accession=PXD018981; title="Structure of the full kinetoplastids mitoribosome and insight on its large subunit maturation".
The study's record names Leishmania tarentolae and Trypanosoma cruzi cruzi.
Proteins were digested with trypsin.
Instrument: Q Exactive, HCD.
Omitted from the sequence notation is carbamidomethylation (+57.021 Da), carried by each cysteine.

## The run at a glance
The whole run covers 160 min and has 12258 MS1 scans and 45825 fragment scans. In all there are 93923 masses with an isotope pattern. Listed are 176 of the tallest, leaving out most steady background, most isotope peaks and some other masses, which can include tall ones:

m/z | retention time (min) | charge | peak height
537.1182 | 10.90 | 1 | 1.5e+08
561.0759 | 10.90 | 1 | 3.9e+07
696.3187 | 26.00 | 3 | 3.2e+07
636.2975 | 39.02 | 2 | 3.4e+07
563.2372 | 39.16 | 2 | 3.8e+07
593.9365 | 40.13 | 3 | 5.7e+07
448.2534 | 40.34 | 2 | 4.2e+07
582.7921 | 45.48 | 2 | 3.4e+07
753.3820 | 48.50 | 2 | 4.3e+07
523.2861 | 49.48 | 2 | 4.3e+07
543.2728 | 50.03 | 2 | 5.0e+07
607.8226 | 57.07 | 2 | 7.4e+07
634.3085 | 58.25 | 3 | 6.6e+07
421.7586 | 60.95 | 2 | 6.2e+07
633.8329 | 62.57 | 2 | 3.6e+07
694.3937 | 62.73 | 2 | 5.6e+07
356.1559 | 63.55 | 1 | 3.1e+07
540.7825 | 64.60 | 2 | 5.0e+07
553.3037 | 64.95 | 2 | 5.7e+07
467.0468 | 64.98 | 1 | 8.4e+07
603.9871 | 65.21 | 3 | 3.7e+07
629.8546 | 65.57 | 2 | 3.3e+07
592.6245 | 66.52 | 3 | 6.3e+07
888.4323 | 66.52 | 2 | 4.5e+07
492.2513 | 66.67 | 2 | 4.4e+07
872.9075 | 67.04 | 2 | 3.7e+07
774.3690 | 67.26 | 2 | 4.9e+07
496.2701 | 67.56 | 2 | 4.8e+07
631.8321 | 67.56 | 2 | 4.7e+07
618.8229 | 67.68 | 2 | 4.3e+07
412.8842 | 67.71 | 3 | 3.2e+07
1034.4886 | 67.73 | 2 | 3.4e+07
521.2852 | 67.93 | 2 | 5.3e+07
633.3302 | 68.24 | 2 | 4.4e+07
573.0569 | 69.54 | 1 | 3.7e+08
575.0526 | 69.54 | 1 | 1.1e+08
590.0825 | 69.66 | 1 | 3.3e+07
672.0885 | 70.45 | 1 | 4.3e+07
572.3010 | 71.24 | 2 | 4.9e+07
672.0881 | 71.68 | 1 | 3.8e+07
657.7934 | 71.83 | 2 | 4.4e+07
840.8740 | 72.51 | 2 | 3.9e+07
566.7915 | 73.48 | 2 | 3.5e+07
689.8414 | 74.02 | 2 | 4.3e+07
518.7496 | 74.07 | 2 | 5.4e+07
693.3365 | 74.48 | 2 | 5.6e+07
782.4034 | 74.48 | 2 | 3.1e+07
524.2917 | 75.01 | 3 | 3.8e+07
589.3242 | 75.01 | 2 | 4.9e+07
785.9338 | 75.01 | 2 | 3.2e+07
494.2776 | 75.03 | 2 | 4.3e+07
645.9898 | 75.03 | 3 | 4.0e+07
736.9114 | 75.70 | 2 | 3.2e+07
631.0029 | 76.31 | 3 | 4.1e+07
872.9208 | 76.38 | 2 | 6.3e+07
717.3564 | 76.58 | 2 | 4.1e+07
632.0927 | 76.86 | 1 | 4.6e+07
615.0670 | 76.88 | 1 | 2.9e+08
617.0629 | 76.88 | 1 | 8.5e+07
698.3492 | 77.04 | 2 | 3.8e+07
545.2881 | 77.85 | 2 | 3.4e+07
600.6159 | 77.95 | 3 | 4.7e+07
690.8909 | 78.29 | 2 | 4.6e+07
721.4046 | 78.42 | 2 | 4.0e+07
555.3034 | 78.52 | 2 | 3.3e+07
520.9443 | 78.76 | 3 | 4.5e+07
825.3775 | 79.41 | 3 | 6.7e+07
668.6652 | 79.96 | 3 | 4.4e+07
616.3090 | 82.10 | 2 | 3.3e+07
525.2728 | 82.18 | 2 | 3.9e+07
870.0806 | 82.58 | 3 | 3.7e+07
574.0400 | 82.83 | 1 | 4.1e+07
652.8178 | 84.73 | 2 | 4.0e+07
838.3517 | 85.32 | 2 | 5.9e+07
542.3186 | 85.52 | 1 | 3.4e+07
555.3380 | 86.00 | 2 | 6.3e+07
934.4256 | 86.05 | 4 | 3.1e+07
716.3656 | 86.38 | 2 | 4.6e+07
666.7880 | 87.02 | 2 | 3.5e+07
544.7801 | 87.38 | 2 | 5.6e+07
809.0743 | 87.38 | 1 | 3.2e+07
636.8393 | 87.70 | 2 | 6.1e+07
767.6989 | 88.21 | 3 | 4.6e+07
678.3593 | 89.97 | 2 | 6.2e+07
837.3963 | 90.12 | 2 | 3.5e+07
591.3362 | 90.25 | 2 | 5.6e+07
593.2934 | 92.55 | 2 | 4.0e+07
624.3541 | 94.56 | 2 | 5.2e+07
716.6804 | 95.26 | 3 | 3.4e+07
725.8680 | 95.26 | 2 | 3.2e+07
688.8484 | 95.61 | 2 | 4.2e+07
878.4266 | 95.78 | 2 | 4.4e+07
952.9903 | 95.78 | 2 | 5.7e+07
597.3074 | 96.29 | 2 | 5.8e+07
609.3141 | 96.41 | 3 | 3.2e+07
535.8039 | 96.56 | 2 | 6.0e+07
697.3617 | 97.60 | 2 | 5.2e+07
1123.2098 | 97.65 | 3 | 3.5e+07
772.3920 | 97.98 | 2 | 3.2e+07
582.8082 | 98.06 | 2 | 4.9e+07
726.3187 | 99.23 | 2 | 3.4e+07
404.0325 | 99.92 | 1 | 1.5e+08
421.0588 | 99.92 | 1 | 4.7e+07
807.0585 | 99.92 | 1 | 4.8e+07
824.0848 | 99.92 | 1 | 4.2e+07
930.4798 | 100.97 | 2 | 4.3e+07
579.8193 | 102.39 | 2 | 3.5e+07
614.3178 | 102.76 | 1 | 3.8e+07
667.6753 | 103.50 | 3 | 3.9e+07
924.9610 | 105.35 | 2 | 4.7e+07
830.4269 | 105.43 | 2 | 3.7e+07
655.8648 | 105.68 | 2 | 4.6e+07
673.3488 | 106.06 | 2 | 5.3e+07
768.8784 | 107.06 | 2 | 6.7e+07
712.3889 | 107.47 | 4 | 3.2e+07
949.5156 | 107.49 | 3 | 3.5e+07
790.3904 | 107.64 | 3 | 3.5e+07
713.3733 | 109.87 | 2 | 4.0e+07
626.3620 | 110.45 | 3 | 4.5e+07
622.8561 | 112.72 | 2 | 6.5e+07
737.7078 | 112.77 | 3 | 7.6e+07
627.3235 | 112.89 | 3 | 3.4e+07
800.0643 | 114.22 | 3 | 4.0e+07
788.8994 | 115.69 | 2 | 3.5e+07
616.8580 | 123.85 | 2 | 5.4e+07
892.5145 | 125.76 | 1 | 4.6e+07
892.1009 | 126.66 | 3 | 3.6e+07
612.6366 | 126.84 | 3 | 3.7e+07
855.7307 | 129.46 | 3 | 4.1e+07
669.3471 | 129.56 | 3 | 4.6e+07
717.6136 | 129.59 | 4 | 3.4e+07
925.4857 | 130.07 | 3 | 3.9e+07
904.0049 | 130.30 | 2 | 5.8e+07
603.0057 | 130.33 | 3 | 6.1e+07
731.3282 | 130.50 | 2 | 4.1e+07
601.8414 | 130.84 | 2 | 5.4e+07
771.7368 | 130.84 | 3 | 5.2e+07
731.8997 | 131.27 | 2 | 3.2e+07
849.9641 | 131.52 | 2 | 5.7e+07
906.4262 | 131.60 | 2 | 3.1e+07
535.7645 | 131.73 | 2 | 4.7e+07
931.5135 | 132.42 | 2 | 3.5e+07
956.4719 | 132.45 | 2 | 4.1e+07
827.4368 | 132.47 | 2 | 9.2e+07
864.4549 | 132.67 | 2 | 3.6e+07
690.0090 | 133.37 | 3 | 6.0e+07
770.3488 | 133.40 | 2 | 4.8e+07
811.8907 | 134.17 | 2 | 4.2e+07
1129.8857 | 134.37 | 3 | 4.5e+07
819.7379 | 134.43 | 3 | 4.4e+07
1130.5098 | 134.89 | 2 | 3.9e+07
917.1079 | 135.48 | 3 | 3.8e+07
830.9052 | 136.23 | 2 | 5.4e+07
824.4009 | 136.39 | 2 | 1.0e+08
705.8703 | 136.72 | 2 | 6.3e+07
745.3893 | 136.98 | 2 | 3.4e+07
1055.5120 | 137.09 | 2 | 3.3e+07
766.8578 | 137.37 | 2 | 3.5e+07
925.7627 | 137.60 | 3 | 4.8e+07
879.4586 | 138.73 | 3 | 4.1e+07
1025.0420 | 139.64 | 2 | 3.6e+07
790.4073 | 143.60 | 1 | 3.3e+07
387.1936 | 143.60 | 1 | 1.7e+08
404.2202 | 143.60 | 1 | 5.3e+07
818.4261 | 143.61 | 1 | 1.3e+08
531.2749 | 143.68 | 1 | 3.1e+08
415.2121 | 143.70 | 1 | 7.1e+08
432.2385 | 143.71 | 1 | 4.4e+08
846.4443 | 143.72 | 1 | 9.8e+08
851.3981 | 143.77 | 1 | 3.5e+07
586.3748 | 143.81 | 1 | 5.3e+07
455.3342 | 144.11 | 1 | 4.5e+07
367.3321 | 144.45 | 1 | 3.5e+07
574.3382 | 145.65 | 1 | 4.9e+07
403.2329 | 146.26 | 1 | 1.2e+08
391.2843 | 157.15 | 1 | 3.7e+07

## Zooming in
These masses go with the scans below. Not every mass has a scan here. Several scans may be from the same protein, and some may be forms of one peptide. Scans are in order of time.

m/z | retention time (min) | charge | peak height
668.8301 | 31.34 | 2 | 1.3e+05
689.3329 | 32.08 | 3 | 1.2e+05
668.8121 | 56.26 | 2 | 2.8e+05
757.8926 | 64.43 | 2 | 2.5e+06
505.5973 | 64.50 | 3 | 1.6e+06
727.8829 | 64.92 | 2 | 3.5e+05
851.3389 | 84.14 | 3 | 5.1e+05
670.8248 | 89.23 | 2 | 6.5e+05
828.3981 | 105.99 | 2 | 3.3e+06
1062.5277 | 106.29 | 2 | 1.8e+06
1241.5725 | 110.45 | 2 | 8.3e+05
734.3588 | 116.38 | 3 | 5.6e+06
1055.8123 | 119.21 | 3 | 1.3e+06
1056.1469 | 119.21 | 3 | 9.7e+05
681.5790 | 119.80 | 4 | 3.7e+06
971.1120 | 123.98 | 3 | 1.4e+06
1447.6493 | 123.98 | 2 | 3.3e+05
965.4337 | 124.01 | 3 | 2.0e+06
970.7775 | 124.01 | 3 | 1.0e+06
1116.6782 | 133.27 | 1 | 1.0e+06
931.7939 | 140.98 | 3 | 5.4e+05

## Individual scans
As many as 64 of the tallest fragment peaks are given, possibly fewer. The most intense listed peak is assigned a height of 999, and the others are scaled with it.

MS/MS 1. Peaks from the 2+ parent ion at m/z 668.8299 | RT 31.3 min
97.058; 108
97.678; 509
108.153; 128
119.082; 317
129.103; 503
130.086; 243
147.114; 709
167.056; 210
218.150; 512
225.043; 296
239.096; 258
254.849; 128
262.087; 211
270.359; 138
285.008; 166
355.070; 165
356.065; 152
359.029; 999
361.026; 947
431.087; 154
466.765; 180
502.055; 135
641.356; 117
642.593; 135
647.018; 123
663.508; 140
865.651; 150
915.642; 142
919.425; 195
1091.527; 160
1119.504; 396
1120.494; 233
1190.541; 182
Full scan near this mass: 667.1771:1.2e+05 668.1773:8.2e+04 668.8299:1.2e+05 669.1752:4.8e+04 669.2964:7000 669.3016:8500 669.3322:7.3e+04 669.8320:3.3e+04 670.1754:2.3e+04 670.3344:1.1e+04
Sequences that fit:
* TCTATRVEAEAK | fair
Source protein: Uncharacterized protein (LtaPh_0304900, A0A640KCT2), if the peptide is right
Fragment ions:
129.103,y1-H2O
130.086,y1-NH3
147.114,y1
218.150,y2
262.087,b2
919.425,b8
1119.504,b10
1190.541,b11

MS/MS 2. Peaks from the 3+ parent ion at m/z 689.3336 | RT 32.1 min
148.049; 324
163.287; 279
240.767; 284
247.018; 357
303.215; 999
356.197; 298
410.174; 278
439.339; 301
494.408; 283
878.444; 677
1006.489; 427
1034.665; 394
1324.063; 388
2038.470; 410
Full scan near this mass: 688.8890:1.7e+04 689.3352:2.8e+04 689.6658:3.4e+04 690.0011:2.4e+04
Sequences that fit:
* LNQQHGSASHGAPFSEDKR | tentative
Source protein: Uncharacterized protein (LtaPh_0304900, A0A640KCT2), if the peptide is right
Fragment ions:
303.215,y2
356.197,b3
878.444,y7
1006.489,y9

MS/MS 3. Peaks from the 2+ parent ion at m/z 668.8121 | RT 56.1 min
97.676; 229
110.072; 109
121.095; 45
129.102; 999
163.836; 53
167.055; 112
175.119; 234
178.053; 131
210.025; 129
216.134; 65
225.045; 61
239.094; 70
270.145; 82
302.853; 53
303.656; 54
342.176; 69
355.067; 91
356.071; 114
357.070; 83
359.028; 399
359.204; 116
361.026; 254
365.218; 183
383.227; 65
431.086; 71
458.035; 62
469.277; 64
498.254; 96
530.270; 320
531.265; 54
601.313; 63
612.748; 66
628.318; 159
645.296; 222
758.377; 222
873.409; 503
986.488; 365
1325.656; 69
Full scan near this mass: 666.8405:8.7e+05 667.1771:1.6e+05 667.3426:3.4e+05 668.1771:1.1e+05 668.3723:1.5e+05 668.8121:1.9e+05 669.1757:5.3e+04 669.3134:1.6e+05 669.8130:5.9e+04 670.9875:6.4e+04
Sequences that fit: no confident match

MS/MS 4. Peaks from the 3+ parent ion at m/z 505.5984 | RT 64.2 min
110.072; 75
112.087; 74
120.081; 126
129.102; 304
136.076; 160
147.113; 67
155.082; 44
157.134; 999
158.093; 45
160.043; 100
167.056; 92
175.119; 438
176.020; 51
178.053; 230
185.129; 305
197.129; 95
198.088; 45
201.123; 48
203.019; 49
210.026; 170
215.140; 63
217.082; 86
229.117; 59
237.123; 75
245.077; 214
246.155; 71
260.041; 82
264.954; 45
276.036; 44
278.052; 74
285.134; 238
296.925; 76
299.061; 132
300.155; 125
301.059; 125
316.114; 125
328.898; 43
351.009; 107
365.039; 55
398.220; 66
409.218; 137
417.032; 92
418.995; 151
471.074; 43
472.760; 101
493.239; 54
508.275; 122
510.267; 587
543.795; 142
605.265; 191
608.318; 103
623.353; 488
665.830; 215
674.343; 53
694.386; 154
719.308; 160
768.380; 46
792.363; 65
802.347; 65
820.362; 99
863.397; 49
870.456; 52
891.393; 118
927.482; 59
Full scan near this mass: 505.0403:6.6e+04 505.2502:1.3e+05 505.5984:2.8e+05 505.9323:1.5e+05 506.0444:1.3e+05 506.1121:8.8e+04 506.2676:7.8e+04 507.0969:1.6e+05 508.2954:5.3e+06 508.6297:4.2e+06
Sequences that fit:
* ALDEAAGPVCSIRR | good
Source protein: Uncharacterized protein (LtaPh_0304900, A0A640KCT2)
Fragment ions:
112.087,immonium R-NH3
157.134,a2
158.093,y1-NH3
175.119,y1
185.129,b2
300.155,b3
316.114,DEA internal
472.760,y8 2+
508.275,y9 2+
543.795,y10 2+
608.318,y11 2+
665.830,y12 2+
674.343,y5-NH3
870.456,y7-NH3
927.482,y8-NH3
Likely also present: FRDADNTAITYAR/3 at m/z 505.25, with y2 246.155, y3 409.218, y4 510.267, b5 605.265, y5 623.353, y6 694.386, b6 719.308, b7 820.362, b8 891.393

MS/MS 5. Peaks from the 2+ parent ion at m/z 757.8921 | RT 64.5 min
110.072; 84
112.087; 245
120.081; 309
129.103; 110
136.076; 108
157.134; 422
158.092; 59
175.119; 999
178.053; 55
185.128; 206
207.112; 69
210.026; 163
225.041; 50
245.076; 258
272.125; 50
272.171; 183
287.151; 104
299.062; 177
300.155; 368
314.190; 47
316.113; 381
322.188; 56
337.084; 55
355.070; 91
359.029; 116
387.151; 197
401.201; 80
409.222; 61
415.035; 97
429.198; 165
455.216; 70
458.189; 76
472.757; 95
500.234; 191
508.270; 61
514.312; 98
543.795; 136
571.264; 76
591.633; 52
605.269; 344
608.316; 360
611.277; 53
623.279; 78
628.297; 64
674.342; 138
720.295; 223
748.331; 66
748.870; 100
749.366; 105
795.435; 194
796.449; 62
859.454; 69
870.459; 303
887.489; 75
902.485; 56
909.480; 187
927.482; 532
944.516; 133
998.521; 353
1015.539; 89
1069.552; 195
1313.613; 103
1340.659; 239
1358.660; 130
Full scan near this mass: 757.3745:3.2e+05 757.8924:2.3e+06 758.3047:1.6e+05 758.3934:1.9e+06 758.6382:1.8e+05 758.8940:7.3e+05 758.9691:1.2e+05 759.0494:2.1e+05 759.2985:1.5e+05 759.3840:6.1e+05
The same neutral mass as scan 4, at another charge and at about the same time. Recurring here: that scan's b2, b3, y1, y8 2+, y9 2+, y10 2+ and y11 2+.
Sequences that fit:
* ALDEAAGPVCSIRR | firm
Source protein: Uncharacterized protein (LtaPh_0304900, A0A640KCT2)
Fragment ions:
112.087,immonium R-NH3
157.134,a2
158.092,y1-NH3
175.119,y1
185.128,b2
245.076,DE internal
272.125,EAA internal
300.155,b3
314.190,y2-NH3
316.113,DEA internal
387.151,DEAA internal
401.201,a4
429.198,b4
472.757,y8 2+
500.234,b5
508.270,y9 2+
514.312,y4-NH3
543.795,y10 2+
571.264,b6
608.316,y11 2+
628.297,b7
674.342,y5-NH3
870.459,y7-NH3
887.489,y7
927.482,y8-NH3
944.516,y8
998.521,y9-NH3
1015.539,y9
1069.552,y10-NH3
1313.613,y12-NH3
1340.659,b13

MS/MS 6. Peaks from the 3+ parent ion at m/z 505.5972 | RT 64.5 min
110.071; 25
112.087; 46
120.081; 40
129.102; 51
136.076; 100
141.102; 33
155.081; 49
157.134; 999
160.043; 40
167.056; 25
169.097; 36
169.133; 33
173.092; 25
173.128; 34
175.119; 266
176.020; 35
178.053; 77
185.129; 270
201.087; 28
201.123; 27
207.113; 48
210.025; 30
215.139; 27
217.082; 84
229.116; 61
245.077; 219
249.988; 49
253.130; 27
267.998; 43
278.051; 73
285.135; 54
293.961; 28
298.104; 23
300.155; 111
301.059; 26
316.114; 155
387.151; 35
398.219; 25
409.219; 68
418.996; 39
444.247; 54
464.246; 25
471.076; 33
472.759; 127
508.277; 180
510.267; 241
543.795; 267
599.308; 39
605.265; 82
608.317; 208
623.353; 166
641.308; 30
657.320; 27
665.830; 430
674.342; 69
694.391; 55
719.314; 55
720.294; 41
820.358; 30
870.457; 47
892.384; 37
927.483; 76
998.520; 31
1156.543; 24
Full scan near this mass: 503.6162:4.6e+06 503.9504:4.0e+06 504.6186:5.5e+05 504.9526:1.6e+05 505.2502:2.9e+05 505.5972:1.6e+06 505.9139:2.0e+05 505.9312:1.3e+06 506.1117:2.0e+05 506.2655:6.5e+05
Same neutral mass as scan 5, in a different charge state and at about the same time. The peaks in common include scan 5's b2, b3, y1, y8 2+, y9 2+, y10 2+ and y11 2+.
Sequences that fit:
* ALDEAAGPVCSIRR | firm
Source protein: Uncharacterized protein (LtaPh_0304900, A0A640KCT2)
Fragment ions:
112.087,immonium R-NH3
155.081,GP internal
157.134,a2
173.092,EA-CO internal
173.128,SI-CO internal
175.119,y1
185.129,b2
201.087,EA internal
201.123,SI internal
217.082,DE-CO internal
229.116,LD internal
245.077,DE internal
298.104,DEA-H2O internal
300.155,b3
316.114,DEA internal
387.151,DEAA internal
444.247,y7 2+
464.246,y8-NH3 2+
472.759,y8 2+
508.277,y9 2+
543.795,y10 2+
599.308,y11-H2O 2+
608.317,y11 2+
657.320,y12-NH3 2+
665.830,y12 2+
674.342,y5-NH3
870.457,y7-NH3
927.483,y8-NH3
998.520,y9-NH3

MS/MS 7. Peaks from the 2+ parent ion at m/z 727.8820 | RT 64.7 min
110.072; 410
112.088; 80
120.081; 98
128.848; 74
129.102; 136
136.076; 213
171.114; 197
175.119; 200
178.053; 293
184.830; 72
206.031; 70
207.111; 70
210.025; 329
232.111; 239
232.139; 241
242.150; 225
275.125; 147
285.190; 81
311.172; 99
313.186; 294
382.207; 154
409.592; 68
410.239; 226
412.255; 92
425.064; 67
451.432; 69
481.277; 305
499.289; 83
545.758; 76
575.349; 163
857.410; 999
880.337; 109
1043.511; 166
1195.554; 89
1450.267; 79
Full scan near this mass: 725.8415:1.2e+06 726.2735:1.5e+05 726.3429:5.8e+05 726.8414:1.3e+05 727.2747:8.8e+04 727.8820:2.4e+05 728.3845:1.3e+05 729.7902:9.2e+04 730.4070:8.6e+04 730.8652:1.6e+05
Sequences that fit:
* VAAAVSVPPASSADGR | firm
Source protein: Uncharacterized protein (LtaPh_0304900, A0A640KCT2)
Fragment ions:
112.088,immonium R-NH3
171.114,b2
175.119,y1
232.139,y2
242.150,b3
285.190,a4
313.186,b4
412.255,b5
481.277,b6-H2O
499.289,b6
857.410,y9
1043.511,y11

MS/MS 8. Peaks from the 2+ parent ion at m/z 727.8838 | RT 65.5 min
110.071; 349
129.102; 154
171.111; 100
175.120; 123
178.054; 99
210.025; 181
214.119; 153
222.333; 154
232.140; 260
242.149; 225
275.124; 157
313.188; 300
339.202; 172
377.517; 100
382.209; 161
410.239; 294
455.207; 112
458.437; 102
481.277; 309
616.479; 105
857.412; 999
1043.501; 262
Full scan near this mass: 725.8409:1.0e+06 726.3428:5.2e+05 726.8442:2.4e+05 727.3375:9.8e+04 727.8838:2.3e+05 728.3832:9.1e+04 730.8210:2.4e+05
Same precursor as scan 7. Recurring here: that scan's b2, b3, b4, y1, y2, y9 and y11.
Sequences that fit:
* VAAAVSVPPASSADGR | good
Source protein: Uncharacterized protein (LtaPh_0304900, A0A640KCT2)
Fragment ions:
171.111,b2
175.120,y1
214.119,AAA internal
232.140,y2
242.149,b3
313.188,b4
481.277,b6-H2O
857.412,y9
1043.501,y11

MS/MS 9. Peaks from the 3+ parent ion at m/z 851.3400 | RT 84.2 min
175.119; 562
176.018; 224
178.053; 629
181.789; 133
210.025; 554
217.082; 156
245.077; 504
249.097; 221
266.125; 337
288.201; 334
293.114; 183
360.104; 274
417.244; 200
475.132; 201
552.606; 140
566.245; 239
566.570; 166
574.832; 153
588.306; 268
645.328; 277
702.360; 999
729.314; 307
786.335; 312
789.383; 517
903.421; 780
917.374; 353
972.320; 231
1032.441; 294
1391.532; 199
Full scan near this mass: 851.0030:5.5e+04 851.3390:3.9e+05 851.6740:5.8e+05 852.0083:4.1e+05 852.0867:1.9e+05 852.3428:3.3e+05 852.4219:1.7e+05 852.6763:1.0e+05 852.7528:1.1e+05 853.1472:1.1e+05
Sequences that fit:
* HQWNYGMDEDDEENSGGGNEIR | firm
Source protein: Uncharacterized protein (LtaPh_0304900, A0A640KCT2)
Fragment ions:
175.119,y1
217.082,DE-CO internal
245.077,DE internal
249.097,b2-NH3
266.125,b2
288.201,y2
360.104,DED internal
417.244,y3
475.132,DEDD internal
566.245,b4
588.306,y5
645.328,y6
702.360,y7
729.314,b5
786.335,b6
789.383,y8
903.421,y9
917.374,b7

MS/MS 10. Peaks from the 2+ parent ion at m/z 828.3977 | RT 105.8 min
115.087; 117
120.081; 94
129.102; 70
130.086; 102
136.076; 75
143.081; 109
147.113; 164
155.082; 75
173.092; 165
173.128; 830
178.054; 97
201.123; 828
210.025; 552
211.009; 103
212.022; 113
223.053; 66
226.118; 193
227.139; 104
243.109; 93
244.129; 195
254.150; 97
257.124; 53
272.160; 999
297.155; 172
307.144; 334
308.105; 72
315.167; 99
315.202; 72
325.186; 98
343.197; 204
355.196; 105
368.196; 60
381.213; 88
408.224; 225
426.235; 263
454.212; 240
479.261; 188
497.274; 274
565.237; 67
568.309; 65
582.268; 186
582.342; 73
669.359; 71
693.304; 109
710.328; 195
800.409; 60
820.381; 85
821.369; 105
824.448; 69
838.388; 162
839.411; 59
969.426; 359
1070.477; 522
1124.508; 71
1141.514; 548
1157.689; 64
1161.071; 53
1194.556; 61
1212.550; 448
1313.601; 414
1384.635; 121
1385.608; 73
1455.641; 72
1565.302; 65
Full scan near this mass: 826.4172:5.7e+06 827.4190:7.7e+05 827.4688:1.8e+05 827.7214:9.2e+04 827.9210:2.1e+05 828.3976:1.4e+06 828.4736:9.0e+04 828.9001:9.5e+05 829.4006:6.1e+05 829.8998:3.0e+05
Sequences that fit:
* SLAATAATMQQQFCK | firm
Source protein: Uncharacterized protein (LtaPh_0304900, A0A640KCT2)
Fragment ions:
115.087,AA-CO internal
120.081,immonium F
129.102,y1-H2O
130.086,y1-NH3
143.081,AA internal
147.113,y1
155.082,AT-H2O internal
173.092,AT internal
173.128,a2
201.123,b2
226.118,AAT-H2O internal
244.129,AAT internal
254.150,b3-H2O
257.124,QQ internal
272.160,b3
307.144,y2
308.105,FC internal
315.167,AATA internal
315.202,a4
325.186,b4-H2O
343.197,b4
426.235,b5-H2O
454.212,y3
497.274,b6-H2O
568.309,b7-H2O
582.268,y4
669.359,b8-H2O
693.304,y5-NH3
710.328,y5
821.369,y6-NH3
838.388,y6
969.426,y7
1070.477,y8
1141.514,y9
1212.550,y10
1313.601,y11
1384.635,y12

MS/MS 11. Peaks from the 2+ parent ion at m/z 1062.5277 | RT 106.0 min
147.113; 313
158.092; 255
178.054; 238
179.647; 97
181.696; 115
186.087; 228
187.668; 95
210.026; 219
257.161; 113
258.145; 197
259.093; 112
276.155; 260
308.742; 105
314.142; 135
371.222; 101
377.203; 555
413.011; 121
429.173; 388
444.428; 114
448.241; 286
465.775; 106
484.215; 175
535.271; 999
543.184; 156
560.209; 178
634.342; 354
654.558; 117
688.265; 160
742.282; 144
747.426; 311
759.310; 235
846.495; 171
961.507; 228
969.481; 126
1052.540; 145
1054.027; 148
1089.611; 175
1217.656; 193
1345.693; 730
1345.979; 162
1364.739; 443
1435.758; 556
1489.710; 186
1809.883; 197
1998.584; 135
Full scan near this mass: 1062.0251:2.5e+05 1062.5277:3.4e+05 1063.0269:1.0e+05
Sequences that fit:
* EGKPEQSLSYKKADDATEK | good
Source protein: Putative retrotransposon hot spot protein (RHS) (C3747_2g76, A0A2V2XKS3, Trypanosoma cruzi)
Fragment ions:
147.113,y1
258.145,y2-H2O
276.155,y2
377.203,y3
448.241,y4
1809.883,y16

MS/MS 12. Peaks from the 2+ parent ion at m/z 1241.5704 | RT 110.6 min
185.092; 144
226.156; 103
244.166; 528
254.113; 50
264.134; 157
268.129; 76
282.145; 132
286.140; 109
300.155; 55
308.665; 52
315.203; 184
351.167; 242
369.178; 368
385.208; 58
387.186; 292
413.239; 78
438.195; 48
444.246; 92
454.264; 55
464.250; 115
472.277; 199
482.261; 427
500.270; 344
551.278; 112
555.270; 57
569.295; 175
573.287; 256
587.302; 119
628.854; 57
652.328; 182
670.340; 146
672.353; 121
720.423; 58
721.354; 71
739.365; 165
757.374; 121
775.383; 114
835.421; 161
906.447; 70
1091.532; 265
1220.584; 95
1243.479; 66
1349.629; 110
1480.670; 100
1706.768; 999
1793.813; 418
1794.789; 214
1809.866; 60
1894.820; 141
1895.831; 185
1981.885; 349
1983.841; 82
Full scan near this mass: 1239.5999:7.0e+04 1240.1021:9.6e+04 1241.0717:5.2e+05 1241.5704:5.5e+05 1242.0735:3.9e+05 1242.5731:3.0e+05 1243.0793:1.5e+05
Sequences that fit: none found
Several fragments fit a peptide of similar m/z: SPTTLSTSPEMEEGQAYVEEAPK/2 at m/z 1241.07, with b2 185.092, y2 244.166, b3 286.140, y3 315.203, b4 387.186, y4 444.246, b5 500.270, y5 573.287, b6 587.302, y6 672.353, b8 775.383, y7 835.421, y10 1091.532, y11 1220.584, y12 1349.629, y13 1480.670, y15 1706.768

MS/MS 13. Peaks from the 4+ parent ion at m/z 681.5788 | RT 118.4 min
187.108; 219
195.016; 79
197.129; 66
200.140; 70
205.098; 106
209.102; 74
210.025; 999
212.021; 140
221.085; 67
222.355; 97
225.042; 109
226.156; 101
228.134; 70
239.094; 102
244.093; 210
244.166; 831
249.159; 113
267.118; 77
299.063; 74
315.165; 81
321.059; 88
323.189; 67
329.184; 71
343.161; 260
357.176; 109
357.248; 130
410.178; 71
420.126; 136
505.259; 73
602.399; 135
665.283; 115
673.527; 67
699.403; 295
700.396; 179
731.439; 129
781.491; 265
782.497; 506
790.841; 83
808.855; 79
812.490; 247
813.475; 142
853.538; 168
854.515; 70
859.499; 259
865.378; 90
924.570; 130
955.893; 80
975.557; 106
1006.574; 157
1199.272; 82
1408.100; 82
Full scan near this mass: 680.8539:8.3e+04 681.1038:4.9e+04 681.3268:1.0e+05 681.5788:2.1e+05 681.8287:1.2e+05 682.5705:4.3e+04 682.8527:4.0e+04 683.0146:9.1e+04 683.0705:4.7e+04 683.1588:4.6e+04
Sequences that fit: no confident match

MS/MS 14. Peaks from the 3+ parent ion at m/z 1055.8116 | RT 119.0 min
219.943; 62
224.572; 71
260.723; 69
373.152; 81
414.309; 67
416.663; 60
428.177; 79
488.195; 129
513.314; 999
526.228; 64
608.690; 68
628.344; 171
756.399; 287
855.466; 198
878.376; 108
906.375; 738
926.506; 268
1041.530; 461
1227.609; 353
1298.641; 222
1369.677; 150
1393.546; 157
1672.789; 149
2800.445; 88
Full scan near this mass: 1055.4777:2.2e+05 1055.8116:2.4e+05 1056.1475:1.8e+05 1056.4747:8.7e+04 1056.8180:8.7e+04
Sequences that fit:
* DRSNASGSMPSTSDVSSEAAWDAVQDPQLR picked at isotope +1 | good
Source protein: Uncharacterized protein (LtaPh_0304900, A0A640KCT2)
Fragment ions:
373.152,AWD internal
488.195,PSTSD internal
513.314,y4
628.344,y5
756.399,y6
855.466,y7
878.376,a9
906.375,b9
926.506,y8
1041.530,y9
1227.609,y10
1298.641,y11
1369.677,y12
1672.789,y15

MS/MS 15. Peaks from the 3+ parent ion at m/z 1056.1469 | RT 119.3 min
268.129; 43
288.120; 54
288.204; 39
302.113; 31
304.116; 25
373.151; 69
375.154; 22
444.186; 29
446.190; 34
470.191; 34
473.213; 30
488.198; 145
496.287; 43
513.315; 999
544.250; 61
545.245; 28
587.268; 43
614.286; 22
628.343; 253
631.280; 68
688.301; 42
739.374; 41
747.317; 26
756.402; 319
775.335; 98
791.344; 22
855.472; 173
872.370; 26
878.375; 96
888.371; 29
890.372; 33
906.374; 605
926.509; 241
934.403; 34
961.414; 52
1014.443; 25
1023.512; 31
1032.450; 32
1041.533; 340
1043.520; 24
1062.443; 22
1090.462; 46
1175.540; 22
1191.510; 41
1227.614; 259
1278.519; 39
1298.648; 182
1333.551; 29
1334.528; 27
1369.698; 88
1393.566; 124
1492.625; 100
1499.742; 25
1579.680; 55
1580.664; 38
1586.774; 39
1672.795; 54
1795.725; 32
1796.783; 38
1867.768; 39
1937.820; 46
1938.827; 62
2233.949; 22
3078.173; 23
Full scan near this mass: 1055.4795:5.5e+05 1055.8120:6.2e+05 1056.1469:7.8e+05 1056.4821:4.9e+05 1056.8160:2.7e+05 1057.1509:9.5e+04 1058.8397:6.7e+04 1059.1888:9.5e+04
Sequences that fit:
* DRSNASGSMPSTSDVSSEAAWDAVQDPQLR picked at isotope +2 | firm
Source protein: Uncharacterized protein (LtaPh_0304900, A0A640KCT2)
Fragment ions:
288.120,SEA internal
288.204,y2
302.113,WD internal
304.116,TSD internal
373.151,AWD internal
375.154,SSEA internal
444.186,AAWD internal
473.213,b4
488.198,PSTSD internal
496.287,y4-NH3
513.315,y4
544.250,b5
587.268,PSTSDV internal
628.343,y5
631.280,b6
688.301,b7
739.374,y6-NH3
756.402,y6
775.335,b8
855.472,y7
878.375,a9
888.371,b9-H2O
906.374,b9
926.509,y8
1041.533,y9
1062.443,b21 2+
1090.462,b11
1191.510,b12
1227.614,y10
1298.648,y11
1369.698,y12
1393.566,b14
1492.625,b15
1579.680,b16
1672.795,y15
1937.820,b20
1938.827,b20 13C

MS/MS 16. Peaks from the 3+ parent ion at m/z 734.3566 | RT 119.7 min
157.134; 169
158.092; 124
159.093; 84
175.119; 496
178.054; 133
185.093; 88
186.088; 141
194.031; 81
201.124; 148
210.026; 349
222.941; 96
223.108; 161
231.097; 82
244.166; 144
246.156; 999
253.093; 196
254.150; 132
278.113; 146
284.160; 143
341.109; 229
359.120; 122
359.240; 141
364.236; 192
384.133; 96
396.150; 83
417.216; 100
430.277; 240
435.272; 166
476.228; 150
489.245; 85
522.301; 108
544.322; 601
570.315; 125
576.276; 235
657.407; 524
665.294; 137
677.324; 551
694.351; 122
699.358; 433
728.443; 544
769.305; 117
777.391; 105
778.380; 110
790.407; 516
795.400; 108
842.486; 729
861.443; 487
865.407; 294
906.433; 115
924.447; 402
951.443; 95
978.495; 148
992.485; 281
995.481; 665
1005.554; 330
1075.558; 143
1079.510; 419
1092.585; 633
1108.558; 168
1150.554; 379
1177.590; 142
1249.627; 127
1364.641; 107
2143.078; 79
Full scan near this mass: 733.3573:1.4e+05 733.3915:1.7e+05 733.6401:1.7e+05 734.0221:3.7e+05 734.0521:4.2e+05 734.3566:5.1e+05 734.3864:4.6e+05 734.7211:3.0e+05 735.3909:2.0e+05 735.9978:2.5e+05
Sequences that fit: unknown
Several fragments fit a peptide of similar m/z: LLHASGDTEALSYNALNAIAR/3 at m/z 734.05, with y1 175.119, y2 246.156, y3 359.240, b3 364.236, y4 430.277, b4 435.272, b5 522.301, y5 544.322, y6 657.407, b7 694.351, y7 728.443, b8 795.400, y8 842.486, b9 924.447, b10 995.481, y9 1005.554, y10 1092.585, b11 1108.558

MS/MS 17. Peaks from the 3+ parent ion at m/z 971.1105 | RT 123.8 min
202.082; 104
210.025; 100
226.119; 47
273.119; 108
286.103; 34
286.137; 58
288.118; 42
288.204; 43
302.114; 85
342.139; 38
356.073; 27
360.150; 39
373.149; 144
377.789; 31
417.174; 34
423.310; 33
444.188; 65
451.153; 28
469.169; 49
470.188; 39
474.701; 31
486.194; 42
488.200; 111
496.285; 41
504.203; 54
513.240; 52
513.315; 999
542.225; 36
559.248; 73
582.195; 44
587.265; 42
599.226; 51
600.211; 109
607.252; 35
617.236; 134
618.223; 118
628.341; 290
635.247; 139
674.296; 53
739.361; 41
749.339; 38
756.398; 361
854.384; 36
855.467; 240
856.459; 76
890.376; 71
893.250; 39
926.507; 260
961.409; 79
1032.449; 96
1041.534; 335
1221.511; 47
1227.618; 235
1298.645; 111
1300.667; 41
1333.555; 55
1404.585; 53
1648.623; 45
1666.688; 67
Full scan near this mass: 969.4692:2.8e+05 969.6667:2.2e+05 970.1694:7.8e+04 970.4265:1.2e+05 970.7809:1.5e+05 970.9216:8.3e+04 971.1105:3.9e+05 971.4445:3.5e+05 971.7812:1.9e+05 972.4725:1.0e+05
Sequences that fit:
* SNASGSMP(+15.99)STSDVSSEAAWDAVQDPQLR picked at isotope +2 | tentative
* SNASGSM(+15.99)PSTSDVSSEAAWDAVQDPQLR picked at isotope +2 | speculative
* SNASGSMPSTSDVSSEAAW(+15.99)DAVQDPQLR picked at isotope +2 | speculative
Source protein: Uncharacterized protein (LtaPh_0304900, A0A640KCT2)
Fragment ions (best match):
202.082,b2
226.119,PQ internal
273.119,b3
286.137,DAV internal
288.118,SEA internal
288.204,y2
302.114,WD internal
342.139,b4-H2O
360.150,b4
373.149,AWD internal
417.174,b5
444.188,AAWD internal
486.194,b6-H2O
496.285,y4-NH3
504.203,b6
513.315,y4
607.252,a7
617.236,b7-H2O
618.223,b7-NH3
628.341,y5
635.247,b7
756.398,y6
855.467,y7
926.507,y8
1041.534,y9
1227.618,y10
1298.645,y11

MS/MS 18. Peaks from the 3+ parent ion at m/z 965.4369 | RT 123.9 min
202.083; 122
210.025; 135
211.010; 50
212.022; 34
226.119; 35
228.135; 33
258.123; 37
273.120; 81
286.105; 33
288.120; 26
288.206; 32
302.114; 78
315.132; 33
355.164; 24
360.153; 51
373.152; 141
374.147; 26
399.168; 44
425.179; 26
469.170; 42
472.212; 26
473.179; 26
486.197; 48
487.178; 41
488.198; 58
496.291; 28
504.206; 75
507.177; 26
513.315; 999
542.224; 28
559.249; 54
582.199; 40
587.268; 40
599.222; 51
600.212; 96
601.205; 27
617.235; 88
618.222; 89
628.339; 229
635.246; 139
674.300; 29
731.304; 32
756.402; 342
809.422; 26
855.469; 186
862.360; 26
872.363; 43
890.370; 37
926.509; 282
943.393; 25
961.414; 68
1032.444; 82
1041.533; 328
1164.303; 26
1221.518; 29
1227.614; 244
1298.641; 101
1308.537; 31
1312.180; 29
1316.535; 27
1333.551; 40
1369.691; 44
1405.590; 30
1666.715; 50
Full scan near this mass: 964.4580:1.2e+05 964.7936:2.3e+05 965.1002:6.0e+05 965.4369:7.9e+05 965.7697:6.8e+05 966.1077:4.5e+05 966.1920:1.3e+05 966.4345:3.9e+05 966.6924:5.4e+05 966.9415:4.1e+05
Sequences that fit:
* SNASGSMPSTSDVSSEAAWDAVQDPQLR picked at isotope +1 | firm
Source protein: Uncharacterized protein (LtaPh_0304900, A0A640KCT2)
Fragment ions:
202.083,b2
226.119,PQ internal
228.135,VQ internal
258.123,AW internal
273.120,b3
288.120,SEA internal
288.206,y2
302.114,WD internal
360.153,b4
373.152,AWD internal
399.168,b5-H2O
486.197,b6-H2O
487.178,b6-NH3
488.198,PSTSD internal
496.291,y4-NH3
504.206,b6
513.315,y4
587.268,PSTSDV internal
617.235,b7-H2O
618.222,b7-NH3
628.339,y5
635.246,b7
756.402,y6
855.469,y7
926.509,y8
1041.533,y9
1221.518,b13
1227.614,y10
1298.641,y11
1308.537,b14
1369.691,y12

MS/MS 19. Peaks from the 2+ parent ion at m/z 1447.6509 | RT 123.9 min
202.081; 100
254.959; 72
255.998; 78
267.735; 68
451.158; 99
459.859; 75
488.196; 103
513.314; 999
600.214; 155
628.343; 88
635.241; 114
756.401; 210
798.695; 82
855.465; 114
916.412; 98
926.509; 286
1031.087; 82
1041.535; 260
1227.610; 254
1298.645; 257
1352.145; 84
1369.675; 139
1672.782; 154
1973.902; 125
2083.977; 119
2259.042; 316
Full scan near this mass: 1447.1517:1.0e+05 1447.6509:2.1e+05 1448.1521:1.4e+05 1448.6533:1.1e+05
Sequences that fit:
* SNASGSMPSTSDVSSEAAWDAVQDPQLR picked at isotope +1 | good
Source protein: Uncharacterized protein (LtaPh_0304900, A0A640KCT2)
Fragment ions:
202.081,b2
488.196,PSTSD internal
513.314,y4
628.343,y5
635.241,b7
756.401,y6
855.465,y7
926.509,y8
1041.535,y9
1227.610,y10
1298.645,y11
1369.675,y12
1672.782,y15
1973.902,y18
2259.042,y21

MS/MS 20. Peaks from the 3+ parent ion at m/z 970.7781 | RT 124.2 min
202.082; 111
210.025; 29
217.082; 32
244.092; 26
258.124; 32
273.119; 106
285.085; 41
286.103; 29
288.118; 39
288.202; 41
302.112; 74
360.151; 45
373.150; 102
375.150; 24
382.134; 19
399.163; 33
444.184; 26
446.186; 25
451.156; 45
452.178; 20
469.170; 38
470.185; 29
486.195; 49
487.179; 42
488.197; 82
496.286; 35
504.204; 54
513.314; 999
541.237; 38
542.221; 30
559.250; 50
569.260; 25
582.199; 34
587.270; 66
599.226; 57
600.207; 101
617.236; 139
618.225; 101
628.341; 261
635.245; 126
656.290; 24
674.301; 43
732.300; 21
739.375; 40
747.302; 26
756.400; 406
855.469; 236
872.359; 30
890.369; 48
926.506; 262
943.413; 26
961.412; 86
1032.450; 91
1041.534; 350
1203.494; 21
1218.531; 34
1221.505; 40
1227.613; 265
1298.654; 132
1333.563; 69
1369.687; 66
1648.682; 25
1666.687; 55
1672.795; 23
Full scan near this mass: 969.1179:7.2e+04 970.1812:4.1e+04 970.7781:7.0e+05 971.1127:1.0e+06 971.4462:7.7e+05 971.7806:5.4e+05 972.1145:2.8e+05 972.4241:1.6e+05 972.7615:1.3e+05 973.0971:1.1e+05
Sequences that fit:
* SNASGSMP(+15.99)STSDVSSEAAWDAVQDPQLR picked at isotope +1 | fair
* SNASGSM(+15.99)PSTSDVSSEAAWDAVQDPQLR picked at isotope +1 | speculative
Source protein: Uncharacterized protein (LtaPh_0304900, A0A640KCT2)
Fragment ions (best match):
202.082,b2
217.082,SE internal
244.092,QD internal
258.124,AW internal
273.119,b3
288.118,SEA internal
288.202,y2
302.112,WD internal
360.151,b4
373.150,AWD internal
375.150,SSEA internal
399.163,b5-H2O
486.195,b6-H2O
487.179,b6-NH3
496.286,y4-NH3
504.204,b6
513.314,y4
617.236,b7-H2O
618.225,b7-NH3
628.341,y5
635.245,b7
739.375,y6-NH3
756.400,y6
855.469,y7
926.506,y8
1041.534,y9
1227.613,y10
1298.654,y11
1369.687,y12
1672.795,y15

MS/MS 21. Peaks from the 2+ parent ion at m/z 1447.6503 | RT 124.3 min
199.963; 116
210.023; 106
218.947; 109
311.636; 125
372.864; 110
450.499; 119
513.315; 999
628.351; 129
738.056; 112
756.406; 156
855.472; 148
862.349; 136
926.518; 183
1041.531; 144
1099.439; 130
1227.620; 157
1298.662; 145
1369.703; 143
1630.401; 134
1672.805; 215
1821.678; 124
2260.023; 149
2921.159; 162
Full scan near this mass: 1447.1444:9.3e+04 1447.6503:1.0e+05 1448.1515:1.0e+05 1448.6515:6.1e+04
Sequences that fit:
* SNASGSMPSTSDVSSEAAWDAVQDPQLR picked at isotope +1 | good
Source protein: Uncharacterized protein (LtaPh_0304900, A0A640KCT2)
Fragment ions:
513.315,y4
628.351,y5
756.406,y6
855.472,y7
926.518,y8
1041.531,y9
1227.620,y10
1298.662,y11
1369.703,y12
1672.805,y15

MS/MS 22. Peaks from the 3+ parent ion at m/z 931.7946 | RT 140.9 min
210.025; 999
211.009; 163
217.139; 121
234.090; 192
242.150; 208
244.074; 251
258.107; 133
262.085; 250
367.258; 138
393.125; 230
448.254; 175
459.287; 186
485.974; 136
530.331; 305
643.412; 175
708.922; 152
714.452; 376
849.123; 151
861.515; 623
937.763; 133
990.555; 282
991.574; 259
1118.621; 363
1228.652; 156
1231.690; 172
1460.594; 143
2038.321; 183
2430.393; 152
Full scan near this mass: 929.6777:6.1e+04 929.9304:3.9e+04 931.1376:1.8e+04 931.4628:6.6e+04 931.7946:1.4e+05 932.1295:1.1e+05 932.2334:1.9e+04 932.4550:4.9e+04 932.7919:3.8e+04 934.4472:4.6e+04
Sequences that fit:
* CTMVDGVHMLQASMLQEFALAQLAK picked at isotope +1 | good
Source protein: Uncharacterized protein (LtaPh_0304900, A0A640KCT2)
Fragment ions:
234.090,a2
242.150,LQ internal
244.074,b2-H2O
258.107,QE internal
262.085,b2
393.125,b3
459.287,y4
530.331,y5
643.412,y6
714.452,y7
861.515,y8
990.555,y9
1118.621,y10
1231.690,y11

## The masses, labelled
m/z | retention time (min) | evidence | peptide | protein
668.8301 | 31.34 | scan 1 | TCTATRVEAEAK (uncertain) | Uncharacterized protein (A0A640KCT2), if the peptide is right
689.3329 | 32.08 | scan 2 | LNQQHGSASHGAPFSEDKR (uncertain) | Uncharacterized protein (A0A640KCT2), if the peptide is right
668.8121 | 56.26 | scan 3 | unknown | -
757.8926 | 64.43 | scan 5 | ALDEAAGPVCSIRR | Uncharacterized protein (A0A640KCT2)
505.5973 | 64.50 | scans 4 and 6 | ALDEAAGPVCSIRR | Uncharacterized protein (A0A640KCT2)
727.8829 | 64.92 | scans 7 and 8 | VAAAVSVPPASSADGR | Uncharacterized protein (A0A640KCT2)
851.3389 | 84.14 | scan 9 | HQWNYGMDEDDEENSGGGNEIR | Uncharacterized protein (A0A640KCT2)
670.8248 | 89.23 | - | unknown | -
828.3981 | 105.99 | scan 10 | SLAATAATMQQQFCK | Uncharacterized protein (A0A640KCT2)
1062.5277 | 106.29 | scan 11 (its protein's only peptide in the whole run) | EGKPEQSLSYKKADDATEK | Putative retrotransposon hot spot protein (RHS) (A0A2V2XKS3) (rests on one peptide)
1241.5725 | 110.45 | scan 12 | unknown | -
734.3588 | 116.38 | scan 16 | unknown | -
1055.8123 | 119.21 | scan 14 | DRSNASGSMPSTSDVSSEAAWDAVQDPQLR picked at isotope +1 | Uncharacterized protein (A0A640KCT2)
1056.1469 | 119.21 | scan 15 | DRSNASGSMPSTSDVSSEAAWDAVQDPQLR picked at isotope +2 | Uncharacterized protein (A0A640KCT2)
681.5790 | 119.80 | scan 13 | unknown | -
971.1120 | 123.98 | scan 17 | SNASGSMP(+15.99)STSDVSSEAAWDAVQDPQLR picked at isotope +2 (site uncertain) | Uncharacterized protein (A0A640KCT2)
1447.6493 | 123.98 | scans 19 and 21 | SNASGSMPSTSDVSSEAAWDAVQDPQLR picked at isotope +1 | Uncharacterized protein (A0A640KCT2)
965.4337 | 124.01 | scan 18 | SNASGSMPSTSDVSSEAAWDAVQDPQLR picked at isotope +1 | Uncharacterized protein (A0A640KCT2)
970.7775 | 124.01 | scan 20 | SNASGSMP(+15.99)STSDVSSEAAWDAVQDPQLR picked at isotope +1 (site uncertain) | Uncharacterized protein (A0A640KCT2)
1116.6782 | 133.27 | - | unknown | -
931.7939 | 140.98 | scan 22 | CTMVDGVHMLQASMLQEFALAQLAK picked at isotope +1 | Uncharacterized protein (A0A640KCT2)

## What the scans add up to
- Scans 4, 5, 6, 7, 8, 9, 10, 14, 15, 17, 18, 19, 20, 21 and 22: 7 peptides of Uncharacterized protein (LtaPh_0304900, A0A640KCT2). These scans cover residues 1891-1904, 1908-1937, 1943-1958, 1986-2007 and 2036-2075 of its 2162 residues. Scans 1 and 2 may belong here too.